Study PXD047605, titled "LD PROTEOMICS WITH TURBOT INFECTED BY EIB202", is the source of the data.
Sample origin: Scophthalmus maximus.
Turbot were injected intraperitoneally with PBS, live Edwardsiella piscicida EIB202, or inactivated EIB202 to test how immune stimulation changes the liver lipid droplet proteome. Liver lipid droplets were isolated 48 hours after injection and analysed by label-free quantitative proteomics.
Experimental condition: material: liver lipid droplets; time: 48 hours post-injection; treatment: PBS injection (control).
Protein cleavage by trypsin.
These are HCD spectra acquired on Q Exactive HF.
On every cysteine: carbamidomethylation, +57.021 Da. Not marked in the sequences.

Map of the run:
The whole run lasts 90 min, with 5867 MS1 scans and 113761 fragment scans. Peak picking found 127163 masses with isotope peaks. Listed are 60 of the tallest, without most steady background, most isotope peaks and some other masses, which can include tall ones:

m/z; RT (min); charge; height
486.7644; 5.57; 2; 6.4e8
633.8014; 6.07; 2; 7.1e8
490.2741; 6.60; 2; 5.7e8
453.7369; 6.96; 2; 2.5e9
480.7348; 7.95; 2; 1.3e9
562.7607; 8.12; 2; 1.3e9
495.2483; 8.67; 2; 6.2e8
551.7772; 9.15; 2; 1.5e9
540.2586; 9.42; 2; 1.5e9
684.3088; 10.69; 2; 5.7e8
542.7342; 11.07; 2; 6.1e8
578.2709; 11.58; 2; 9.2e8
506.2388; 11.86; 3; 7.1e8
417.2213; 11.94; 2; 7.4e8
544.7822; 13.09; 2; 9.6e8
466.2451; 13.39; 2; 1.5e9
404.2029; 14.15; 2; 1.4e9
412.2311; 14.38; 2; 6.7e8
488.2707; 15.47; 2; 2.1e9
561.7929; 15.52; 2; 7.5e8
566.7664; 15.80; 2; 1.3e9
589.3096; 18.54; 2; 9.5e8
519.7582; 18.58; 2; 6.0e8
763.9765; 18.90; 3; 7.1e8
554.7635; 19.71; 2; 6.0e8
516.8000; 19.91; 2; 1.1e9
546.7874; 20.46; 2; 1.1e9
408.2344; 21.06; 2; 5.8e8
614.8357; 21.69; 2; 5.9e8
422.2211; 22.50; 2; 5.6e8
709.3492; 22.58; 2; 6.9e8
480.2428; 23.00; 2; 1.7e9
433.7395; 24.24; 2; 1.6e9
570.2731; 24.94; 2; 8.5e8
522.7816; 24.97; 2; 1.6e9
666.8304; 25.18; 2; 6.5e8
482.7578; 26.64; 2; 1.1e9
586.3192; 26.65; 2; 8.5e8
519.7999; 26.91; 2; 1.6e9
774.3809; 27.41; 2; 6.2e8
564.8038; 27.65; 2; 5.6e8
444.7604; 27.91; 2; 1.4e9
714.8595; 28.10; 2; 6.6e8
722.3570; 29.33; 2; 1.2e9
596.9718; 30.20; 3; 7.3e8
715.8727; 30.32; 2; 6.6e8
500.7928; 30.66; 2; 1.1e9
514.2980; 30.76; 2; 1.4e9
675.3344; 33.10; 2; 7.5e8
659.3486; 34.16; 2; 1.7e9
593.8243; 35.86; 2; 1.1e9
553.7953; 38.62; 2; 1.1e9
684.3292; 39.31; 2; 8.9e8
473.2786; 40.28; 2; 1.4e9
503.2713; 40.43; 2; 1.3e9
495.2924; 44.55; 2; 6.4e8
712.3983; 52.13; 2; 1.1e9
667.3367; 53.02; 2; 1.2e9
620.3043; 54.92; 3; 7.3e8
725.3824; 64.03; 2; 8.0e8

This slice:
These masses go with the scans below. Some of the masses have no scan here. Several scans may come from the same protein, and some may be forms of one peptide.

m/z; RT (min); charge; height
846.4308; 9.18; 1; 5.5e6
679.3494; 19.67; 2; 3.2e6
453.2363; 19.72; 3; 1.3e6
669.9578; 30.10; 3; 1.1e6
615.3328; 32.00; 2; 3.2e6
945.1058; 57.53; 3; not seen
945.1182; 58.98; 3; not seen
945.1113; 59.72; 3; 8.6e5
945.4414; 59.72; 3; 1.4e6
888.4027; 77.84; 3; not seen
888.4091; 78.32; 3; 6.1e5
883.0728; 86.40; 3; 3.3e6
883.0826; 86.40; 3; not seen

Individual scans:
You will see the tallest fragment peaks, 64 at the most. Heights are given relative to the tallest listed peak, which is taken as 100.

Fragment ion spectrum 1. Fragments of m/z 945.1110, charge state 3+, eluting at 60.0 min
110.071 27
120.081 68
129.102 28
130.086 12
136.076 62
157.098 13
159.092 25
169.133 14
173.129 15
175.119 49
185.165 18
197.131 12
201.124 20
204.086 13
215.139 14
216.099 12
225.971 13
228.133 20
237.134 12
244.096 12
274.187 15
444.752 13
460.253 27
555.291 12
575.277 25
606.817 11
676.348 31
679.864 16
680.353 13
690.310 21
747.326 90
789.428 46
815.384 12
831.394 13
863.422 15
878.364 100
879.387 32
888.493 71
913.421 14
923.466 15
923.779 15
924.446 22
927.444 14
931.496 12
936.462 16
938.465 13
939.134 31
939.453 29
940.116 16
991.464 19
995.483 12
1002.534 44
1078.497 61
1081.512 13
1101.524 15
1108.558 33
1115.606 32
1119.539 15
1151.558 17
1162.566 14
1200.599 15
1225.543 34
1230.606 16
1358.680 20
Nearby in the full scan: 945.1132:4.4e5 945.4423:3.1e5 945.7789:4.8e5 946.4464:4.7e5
Proposed sequence: RLDYQLVNINESYM[Oxidation]SLMGDN[Deamidated]GEVR
How sure: almost certain, 99%
Source protein: Translation initiation factor 5A C-terminal domain-containing protein (F2P81_019665, A0A6A4S8N5)
Ion assignments: 878.364: y8, 747.326: y7, 888.493: b7, 136.076: imm(Y), 1078.497: y10, 175.119: y1, 789.428: b6, 1002.534: b8, 1225.543: y11, 1115.606: b9, 676.348: b5, 460.253: y4, 575.277: y5, 690.310: y6, 201.124: internal SL, 1358.680: b11, 228.133: internal NI, 991.464: y9, 679.864: b11++, 173.129: internal SL-CO, 274.187: y2, 923.779: parent-CH4SO+++, 913.421: b15-NH3++, 444.752: b7++, 606.817: b10-NH3++

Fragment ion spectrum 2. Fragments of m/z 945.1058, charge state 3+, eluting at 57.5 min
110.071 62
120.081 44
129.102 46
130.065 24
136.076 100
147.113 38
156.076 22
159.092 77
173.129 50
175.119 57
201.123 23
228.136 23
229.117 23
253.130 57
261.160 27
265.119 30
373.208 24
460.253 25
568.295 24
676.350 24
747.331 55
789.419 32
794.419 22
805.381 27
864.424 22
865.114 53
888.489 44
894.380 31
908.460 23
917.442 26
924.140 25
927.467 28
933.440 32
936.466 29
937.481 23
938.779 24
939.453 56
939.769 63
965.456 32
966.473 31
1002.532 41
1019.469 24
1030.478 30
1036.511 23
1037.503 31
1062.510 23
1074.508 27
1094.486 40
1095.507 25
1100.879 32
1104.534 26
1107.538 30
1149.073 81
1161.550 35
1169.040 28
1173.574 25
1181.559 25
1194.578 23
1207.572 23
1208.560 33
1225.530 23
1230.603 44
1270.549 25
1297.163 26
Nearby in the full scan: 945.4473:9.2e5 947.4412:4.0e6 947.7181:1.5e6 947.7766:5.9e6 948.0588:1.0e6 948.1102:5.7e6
Same precursor as scan 1, but 3 min earlier. A modification may sit on another residue here, which would move the fragments between the two sites. Shared peaks include that scan's b5, b6, b7, b8, y1, y4, y7 and y11.
Proposed sequence: RLDYQLVNINESYMSLM[Oxidation]GDN[Deamidated]GEVR
How sure: highly likely, 85%
Lower-ranked matches: something else [less likely, 15%]
Source protein: Translation initiation factor 5A C-terminal domain-containing protein (F2P81_019665, A0A6A4S8N5)
Ion assignments: 136.076: imm(Y), 175.119: y1, 747.331: y7, 888.489: b7, 1002.532: b8, 1094.486: y10, 789.419: b6, 1030.478: y10-CH4SO, 460.253: y4, 676.350: b5, 1225.530: y11

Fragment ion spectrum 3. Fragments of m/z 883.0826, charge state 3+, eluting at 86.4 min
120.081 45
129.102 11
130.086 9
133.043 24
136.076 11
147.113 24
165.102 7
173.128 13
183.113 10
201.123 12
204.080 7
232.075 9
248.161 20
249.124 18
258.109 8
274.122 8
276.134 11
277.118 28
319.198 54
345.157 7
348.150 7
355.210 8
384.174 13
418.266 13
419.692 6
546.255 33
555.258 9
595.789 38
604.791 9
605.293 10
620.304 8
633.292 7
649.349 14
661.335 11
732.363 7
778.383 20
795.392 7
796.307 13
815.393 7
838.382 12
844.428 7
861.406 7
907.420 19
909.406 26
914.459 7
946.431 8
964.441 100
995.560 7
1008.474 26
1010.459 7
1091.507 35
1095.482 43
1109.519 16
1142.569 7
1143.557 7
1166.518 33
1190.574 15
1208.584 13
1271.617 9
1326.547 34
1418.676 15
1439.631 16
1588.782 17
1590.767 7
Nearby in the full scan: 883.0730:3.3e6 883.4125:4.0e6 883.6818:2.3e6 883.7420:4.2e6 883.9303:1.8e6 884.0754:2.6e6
Proposed sequence: FEAGEDFLVTVLCAMGEECAVATK
How sure: highly likely, 90%
Source protein: Translation initiation factor 5A C-terminal domain-containing protein (F2P81_019665, A0A6A4S8N5)
Ion assignments: 964.441: y9, 319.198: y3, 120.081: imm(F), 1095.482: y10, 1091.507: b10-H2O, 1326.547: y12, 1166.518: y11, 277.118: b2, 1008.474: b9, 909.406: b8, 133.043: imm(C(cam)), 147.113: y1, 778.383: y7, 248.161: y2, 907.420: y8, 249.124: a2, 1439.631: y13, 1109.519: b10, 1190.574: b11-H2O, 418.266: y4, 1208.584: b11, 201.123: y4-NH3++, 129.102: y1-H2O, 130.086: y1-NH3, 232.075: internal CA, 946.431: y9-H2O, 274.122: internal LC, 258.109: internal EAG, 345.157: internal LCA, 861.406: y16-NH3++, 204.080: internal CA-CO
Likely also present: FQSSAVM[Oxidation]ALQEASEAYLVGLFEDTNLCAIHAK (4+), giving 276.134: b2, 355.210: y3, 620.304: b6, 838.382: b8, 1142.569: y10, 1418.676: y12, 1588.782: y14

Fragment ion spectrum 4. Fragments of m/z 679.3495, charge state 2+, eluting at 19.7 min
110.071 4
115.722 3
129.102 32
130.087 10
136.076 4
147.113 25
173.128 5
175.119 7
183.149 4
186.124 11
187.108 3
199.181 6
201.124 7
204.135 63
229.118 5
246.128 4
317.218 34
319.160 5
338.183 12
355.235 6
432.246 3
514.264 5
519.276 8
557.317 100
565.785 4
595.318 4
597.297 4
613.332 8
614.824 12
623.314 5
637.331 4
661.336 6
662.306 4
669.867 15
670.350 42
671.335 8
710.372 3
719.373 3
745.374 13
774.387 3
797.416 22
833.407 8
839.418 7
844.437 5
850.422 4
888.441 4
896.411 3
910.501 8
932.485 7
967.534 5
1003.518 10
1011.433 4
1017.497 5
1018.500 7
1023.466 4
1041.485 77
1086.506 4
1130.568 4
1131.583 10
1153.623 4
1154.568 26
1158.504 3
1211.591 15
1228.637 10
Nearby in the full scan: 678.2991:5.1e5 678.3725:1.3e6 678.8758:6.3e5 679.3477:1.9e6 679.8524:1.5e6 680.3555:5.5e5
Proposed sequence: EDLRVPESDIGK
How sure: almost certain, 99%
Source protein: Translation initiation factor 5A C-terminal domain-containing protein (F2P81_019665, A0A6A4S8N5)
Ion assignments: 557.317: y10++, 1041.485: b9, 204.135: y2, 670.350: parent-H2O++, 317.218: y3, 129.102: y1-H2O, 1154.568: b10, 147.113: y1, 1211.591: b11, 745.374: y7, 614.824: y11++, 186.124: y2-H2O, 130.087: y1-NH3, 519.276: y5, 613.332: b5, 839.418: b7, 201.124: internal DL-CO, 229.118: internal DL, 514.264: b4, 844.437: y8, 1023.466: b9-H2O, 595.318: b5-H2O, 597.297: b11-H2O++, 187.108: y2-NH3, 432.246: y4

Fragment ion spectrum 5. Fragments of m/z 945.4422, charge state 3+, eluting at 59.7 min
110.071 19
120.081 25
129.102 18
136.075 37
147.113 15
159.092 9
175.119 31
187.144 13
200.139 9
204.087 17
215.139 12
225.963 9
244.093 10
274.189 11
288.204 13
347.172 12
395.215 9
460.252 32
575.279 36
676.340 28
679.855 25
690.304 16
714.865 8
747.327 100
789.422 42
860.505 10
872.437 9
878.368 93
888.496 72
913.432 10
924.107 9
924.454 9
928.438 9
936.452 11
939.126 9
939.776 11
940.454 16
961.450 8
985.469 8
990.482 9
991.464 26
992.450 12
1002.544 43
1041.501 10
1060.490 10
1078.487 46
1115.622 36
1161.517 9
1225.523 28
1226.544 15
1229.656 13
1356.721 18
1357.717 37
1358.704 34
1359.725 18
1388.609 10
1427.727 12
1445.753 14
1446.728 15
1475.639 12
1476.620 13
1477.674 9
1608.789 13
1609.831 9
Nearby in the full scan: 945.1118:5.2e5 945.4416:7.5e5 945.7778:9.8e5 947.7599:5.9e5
Proposed sequence: RLDYQLVNINESYM[Oxidation]SLMGDN[Deamidated]GEVR at M+1
How sure: highly likely, 90%
Source protein: Translation initiation factor 5A C-terminal domain-containing protein (F2P81_019665, A0A6A4S8N5)
Ion assignments: 747.327: y7, 878.368: y8, 888.496: b7, 1078.487: y10, 1002.544: b8, 789.422: b6, 136.075: imm(Y), 575.279: y5, 1115.622: b9, 1358.704: b11, 460.252: y4, 175.119: y1, 1225.523: y11, 676.340: b5, 991.464: y9, 679.855: b11++, 690.304: y6, 1445.753: b12, 1229.656: b10, 1608.789: b13, 1427.727: b12-H2O, 1475.639: y13, 274.189: y2, 860.505: a7, 1388.609: y12, 1060.490: y10-H2O, 244.093: internal NE, 913.432: b15-NH3++, 395.215: b6++, 1161.517: y11-CH4SO, 714.865: b12-NH3++

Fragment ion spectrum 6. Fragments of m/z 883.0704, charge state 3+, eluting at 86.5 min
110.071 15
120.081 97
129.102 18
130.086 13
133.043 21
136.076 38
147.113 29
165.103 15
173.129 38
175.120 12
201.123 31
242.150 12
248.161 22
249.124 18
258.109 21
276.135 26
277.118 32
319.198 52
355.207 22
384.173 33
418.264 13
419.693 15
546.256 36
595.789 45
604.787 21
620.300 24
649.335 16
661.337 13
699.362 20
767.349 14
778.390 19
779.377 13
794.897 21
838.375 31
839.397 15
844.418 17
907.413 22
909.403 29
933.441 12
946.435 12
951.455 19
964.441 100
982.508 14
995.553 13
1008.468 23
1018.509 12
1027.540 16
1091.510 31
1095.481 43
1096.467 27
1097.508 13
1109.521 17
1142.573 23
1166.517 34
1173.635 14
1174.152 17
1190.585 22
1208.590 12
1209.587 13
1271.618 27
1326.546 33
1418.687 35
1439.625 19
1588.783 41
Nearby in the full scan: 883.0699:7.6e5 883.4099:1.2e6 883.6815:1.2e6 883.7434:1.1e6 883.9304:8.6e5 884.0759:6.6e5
Same precursor as scan 3 and at about the same time. The peaks in common include that scan's y3, y4, y8, y9, y10, y11, y12 and y13.
Proposed sequence: FEAGEDFLVTVLCAMGEECAVATK
How sure: almost certain, 99%
Source protein: Translation initiation factor 5A C-terminal domain-containing protein (F2P81_019665, A0A6A4S8N5)
Ion assignments: 964.441: y9, 120.081: imm(F), 319.198: y3, 1095.481: y10, 1166.517: y11, 1326.546: y12, 277.118: b2, 201.123: y4-NH3++, 1091.510: b10-H2O, 147.113: y1, 909.403: b8, 1008.468: b9, 907.413: y8, 248.161: y2, 1190.585: b11-H2O, 133.043: imm(C(cam)), 258.109: internal EAG, 1439.625: y13, 249.124: a2, 129.102: y1-H2O, 1109.521: b10, 649.335: y6, 418.264: y4, 130.086: y1-NH3, 1209.587: b11 isotope, 242.150: internal AVA, 1208.590: b11, 946.435: y9-H2O
Likely also present: FQSSAVM[Oxidation]ALQEASEAYLVGLFEDTNLCAIHAK (4+), giving 276.135: b2, 355.207: y3, 620.300: b6, 699.362: y6, 838.375: b8, 951.455: b9, 1027.540: y9, 1588.783: y14

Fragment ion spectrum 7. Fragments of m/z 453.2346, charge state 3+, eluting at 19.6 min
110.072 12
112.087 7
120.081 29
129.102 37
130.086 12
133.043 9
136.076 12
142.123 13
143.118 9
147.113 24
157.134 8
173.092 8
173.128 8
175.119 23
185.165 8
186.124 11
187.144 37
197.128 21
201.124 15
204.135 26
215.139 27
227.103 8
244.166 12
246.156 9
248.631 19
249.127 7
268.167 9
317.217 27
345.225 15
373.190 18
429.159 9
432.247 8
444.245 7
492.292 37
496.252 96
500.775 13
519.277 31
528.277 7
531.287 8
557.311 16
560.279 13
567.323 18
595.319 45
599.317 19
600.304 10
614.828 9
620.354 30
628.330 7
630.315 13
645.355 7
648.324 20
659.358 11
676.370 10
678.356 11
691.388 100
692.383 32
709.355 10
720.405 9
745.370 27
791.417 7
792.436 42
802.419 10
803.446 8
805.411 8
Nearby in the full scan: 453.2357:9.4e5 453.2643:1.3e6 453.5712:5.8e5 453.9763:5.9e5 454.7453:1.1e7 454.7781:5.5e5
The same neutral mass as scan 4, in a different charge state and at about the same time. The peaks in common include scan 4's y1, y2, y3, y4, y5, y7, y10++ and y11++.
Proposed sequence: EDLRVPESDIGK
How sure: highly likely, 90%
Source protein: Translation initiation factor 5A C-terminal domain-containing protein (F2P81_019665, A0A6A4S8N5)
Ion assignments: 496.252: b4-H2O, 595.319: b5-H2O, 129.102: y1-H2O, 692.383: b6-H2O, 519.277: y5, 745.370: y7, 317.217: y3, 204.135: y2, 147.113: y1, 648.324: y6, 248.631: b4-H2O++, 373.190: y7++, 557.311: y10++, 500.775: y9++, 630.315: y6-H2O, 130.086: y1-NH3, 186.124: y2-H2O, 614.828: y11++, 429.159: internal PESD, 432.247: y4, 112.087: imm(R-NH3)
Likely also present: LTAQFVAR (2+), giving 175.119: y1, 215.139: b2, 246.156: y2, 345.225: y3, 492.292: y4, 620.354: y5, 691.388: y6, 792.436: y7

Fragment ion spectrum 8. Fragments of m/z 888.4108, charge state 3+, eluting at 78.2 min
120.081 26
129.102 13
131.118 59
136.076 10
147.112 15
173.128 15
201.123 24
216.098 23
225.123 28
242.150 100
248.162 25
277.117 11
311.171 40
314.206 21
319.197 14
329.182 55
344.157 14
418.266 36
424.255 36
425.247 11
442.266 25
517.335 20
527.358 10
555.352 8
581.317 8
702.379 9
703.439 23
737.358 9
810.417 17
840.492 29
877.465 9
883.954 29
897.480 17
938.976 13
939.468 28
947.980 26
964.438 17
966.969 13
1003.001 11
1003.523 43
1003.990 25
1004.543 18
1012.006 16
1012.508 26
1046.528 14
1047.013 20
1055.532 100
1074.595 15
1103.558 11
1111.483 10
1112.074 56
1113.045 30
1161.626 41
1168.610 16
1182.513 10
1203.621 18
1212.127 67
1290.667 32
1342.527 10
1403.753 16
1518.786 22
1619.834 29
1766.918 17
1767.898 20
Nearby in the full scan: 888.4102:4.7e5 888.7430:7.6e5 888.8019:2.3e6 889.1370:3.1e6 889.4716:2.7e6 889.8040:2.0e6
Relative to scan 3, the neutral mass is about 15.98 Da heavier. The peaks in common include scan 3's b2, y1, y2, y3, y4 and y9. Shifted by that mass: scan 3's y10 to 1111.483, y11 to 1182.513, y12 to 1342.527.
Proposed sequence: FEAGEDFLVTVLCAM[Oxidation]GEECAVATK
How sure: highly likely, 90%
Source protein: Translation initiation factor 5A C-terminal domain-containing protein (F2P81_019665, A0A6A4S8N5)
Ion assignments: 418.266: y4, 120.081: imm(F), 248.162: y2, 201.123: y4-NH3++, 964.438: y9, 147.112: y1, 319.197: y3, 129.102: y1-H2O, 277.117: b2, 1182.513: y11, 1342.527: y12, 1111.483: y10
Likely also present: LQSLLSQQFTDLESAYHSVVGLTK (3+), giving 242.150: b2, 329.182: b3, 442.266: b4, 517.335: y5, 555.352: b5, 703.439: y7, 840.492: y8, 1074.595: y10, 1161.626: y11, 1290.667: y12, 1403.753: y13, 1518.786: y14, 1619.834: y15

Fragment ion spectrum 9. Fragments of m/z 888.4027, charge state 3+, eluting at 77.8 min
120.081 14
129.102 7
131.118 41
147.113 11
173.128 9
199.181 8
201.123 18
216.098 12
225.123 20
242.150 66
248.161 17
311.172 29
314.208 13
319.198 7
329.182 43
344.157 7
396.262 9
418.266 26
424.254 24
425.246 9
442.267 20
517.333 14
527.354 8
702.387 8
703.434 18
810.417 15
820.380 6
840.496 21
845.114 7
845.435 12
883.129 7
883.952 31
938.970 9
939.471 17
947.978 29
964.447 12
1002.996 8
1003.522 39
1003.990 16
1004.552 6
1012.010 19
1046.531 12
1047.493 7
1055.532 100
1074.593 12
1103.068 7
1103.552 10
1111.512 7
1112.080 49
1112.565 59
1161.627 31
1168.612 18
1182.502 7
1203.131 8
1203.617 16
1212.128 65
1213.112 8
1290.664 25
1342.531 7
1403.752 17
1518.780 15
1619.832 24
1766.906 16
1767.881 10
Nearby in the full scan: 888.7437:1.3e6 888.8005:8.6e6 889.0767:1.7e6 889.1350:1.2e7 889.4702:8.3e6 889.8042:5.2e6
Same precursor as scan 8 and at about the same time. Recurring here: scan 8's y1, y2, y3, y4, y9, y11 and y12.
Proposed sequence: FEAGEDFLVTVLCAM[Oxidation]GEECAVATK
How sure: highly likely, 90%
Source protein: Translation initiation factor 5A C-terminal domain-containing protein (F2P81_019665, A0A6A4S8N5)
Ion assignments: 418.266: y4, 201.123: y4-NH3++, 248.161: y2, 120.081: imm(F), 964.447: y9, 147.113: y1, 319.198: y3, 129.102: y1-H2O, 1342.531: y12, 1182.502: y11
Likely also present: LQSLLSQQFTDLESAYHSVVGLTK (3+), giving 242.150: b2, 329.182: b3, 442.267: b4, 517.333: y5, 703.434: y7, 840.496: y8, 1074.593: y10, 1161.627: y11, 1290.664: y12, 1403.752: y13, 1518.780: y14, 1619.832: y15, 1766.906: y16

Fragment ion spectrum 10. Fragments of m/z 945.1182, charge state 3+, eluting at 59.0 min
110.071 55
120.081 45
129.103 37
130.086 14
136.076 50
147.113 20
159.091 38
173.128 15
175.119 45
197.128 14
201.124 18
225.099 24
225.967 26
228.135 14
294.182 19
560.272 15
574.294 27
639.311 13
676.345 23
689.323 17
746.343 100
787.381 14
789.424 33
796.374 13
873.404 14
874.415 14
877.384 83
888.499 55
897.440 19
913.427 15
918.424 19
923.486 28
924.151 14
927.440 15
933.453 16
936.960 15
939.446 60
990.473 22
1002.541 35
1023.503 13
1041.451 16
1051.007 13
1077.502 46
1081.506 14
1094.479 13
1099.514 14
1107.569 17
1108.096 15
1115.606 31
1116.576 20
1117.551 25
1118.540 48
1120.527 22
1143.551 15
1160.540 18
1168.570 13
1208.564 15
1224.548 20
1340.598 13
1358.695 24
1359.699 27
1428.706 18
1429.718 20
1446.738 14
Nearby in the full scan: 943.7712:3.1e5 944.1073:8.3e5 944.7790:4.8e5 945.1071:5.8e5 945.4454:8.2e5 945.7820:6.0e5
Proposed sequence: RLDYQLVNINESYM[Oxidation]SLMGDNGEVR at M+1
How sure: more likely than not, 80%
Lower-ranked matches: RLDYQLVNIN[Deamidated]ESYM[Oxidation]SLMGDNGEVR [less likely, 20%]
The 1 Da shift has two readings: isotope or deamidation.
Source protein: Translation initiation factor 5A C-terminal domain-containing protein (F2P81_019665, A0A6A4S8N5)
Ion assignments (top candidate): 746.343: y7, 877.384: y8, 888.499: b7, 136.076: imm(Y), 1077.502: y10, 175.119: y1, 1002.541: b8, 789.424: b6, 1115.606: b9, 574.294: y5, 1359.699: b11 isotope, 1358.695: b11, 676.345: b5, 990.473: y9, 1429.718: b12-NH3 isotope, 1224.548: y11, 1160.540: y11-CH4SO, 1428.706: b12-NH3, 689.323: y6, 913.427: b15-NH3++

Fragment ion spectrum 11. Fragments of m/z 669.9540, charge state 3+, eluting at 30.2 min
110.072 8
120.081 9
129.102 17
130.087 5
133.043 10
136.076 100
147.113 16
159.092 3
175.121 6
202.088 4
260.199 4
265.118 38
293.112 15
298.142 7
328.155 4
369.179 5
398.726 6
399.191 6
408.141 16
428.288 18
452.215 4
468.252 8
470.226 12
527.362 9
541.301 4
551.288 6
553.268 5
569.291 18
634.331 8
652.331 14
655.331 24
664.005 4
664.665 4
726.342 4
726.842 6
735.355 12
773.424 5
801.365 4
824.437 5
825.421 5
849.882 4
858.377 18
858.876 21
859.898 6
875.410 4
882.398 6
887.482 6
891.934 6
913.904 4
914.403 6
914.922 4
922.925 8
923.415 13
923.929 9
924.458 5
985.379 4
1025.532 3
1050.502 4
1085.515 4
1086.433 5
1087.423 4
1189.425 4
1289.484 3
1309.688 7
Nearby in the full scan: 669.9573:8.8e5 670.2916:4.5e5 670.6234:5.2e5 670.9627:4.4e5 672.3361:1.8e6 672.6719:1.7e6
Proposed sequence: YEDMCPSTHNMDVPAIK
How sure: highly likely, 90%
Source protein: Translation initiation factor 5A C-terminal domain-containing protein (F2P81_019665, A0A6A4S8N5)
Ion assignments: 136.076: imm(Y), 265.118: a2, 655.331: y12++, 858.876: y15++ isotope, 428.288: y4, 858.377: y15++, 129.102: y1-H2O, 408.141: b3, 147.113: y1, 293.112: b2, 735.355: y13++, 133.043: imm(C(cam)), 527.362: y5, 110.072: imm(H), 914.403: y16-NH3++, 887.482: y8, 726.842: y13-NH3++, 130.087: y1-NH3, 773.424: y7, 260.199: y2, 913.904: y16-H2O++, 726.342: y13-H2O++, 849.882: y15-NH3++

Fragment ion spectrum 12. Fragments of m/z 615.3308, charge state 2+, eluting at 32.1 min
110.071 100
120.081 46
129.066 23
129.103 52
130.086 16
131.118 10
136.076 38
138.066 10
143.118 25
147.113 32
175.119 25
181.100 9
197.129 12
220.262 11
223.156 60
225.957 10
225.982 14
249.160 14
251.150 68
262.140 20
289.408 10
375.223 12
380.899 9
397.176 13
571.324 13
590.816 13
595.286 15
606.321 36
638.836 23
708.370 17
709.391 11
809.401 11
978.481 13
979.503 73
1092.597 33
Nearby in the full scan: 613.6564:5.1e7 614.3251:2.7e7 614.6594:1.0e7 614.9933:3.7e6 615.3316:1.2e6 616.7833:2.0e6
Proposed sequence: unassigned

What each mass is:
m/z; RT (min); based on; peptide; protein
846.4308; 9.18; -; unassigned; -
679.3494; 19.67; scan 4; EDLRVPESDIGK; Translation initiation factor 5A C-terminal domain-containing protein (A0A6A4S8N5)
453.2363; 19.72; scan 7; EDLRVPESDIGK; Translation initiation factor 5A C-terminal domain-containing protein (A0A6A4S8N5)
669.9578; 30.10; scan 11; YEDMCPSTHNMDVPAIK; Translation initiation factor 5A C-terminal domain-containing protein (A0A6A4S8N5)
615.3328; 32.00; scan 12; unassigned; -
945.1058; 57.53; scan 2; RLDYQLVNINESYMSLM[Oxidation]GDN[Deamidated]GEVR; Translation initiation factor 5A C-terminal domain-containing protein (A0A6A4S8N5)
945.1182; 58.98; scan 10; RLDYQLVNINESYM[Oxidation]SLMGDNGEVR at M+1 (uncertain); Translation initiation factor 5A C-terminal domain-containing protein (A0A6A4S8N5)
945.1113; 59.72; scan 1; RLDYQLVNINESYM[Oxidation]SLMGDN[Deamidated]GEVR; Translation initiation factor 5A C-terminal domain-containing protein (A0A6A4S8N5)
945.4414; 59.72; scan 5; RLDYQLVNINESYM[Oxidation]SLMGDN[Deamidated]GEVR at M+1; Translation initiation factor 5A C-terminal domain-containing protein (A0A6A4S8N5)
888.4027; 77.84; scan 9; FEAGEDFLVTVLCAM[Oxidation]GEECAVATK; Translation initiation factor 5A C-terminal domain-containing protein (A0A6A4S8N5)
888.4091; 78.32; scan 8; FEAGEDFLVTVLCAM[Oxidation]GEECAVATK; Translation initiation factor 5A C-terminal domain-containing protein (A0A6A4S8N5)
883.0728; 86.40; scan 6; FEAGEDFLVTVLCAMGEECAVATK; Translation initiation factor 5A C-terminal domain-containing protein (A0A6A4S8N5)
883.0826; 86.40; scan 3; FEAGEDFLVTVLCAMGEECAVATK; Translation initiation factor 5A C-terminal domain-containing protein (A0A6A4S8N5)

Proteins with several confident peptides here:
- Scans 1, 2, 3, 4, 5, 6, 7, 8, 9, 10 and 11: 4 peptides of Translation initiation factor 5A C-terminal domain-containing protein (F2P81_019665, A0A6A4S8N5). These scans cover residues 125-177 and 183-206 of its 211 residues.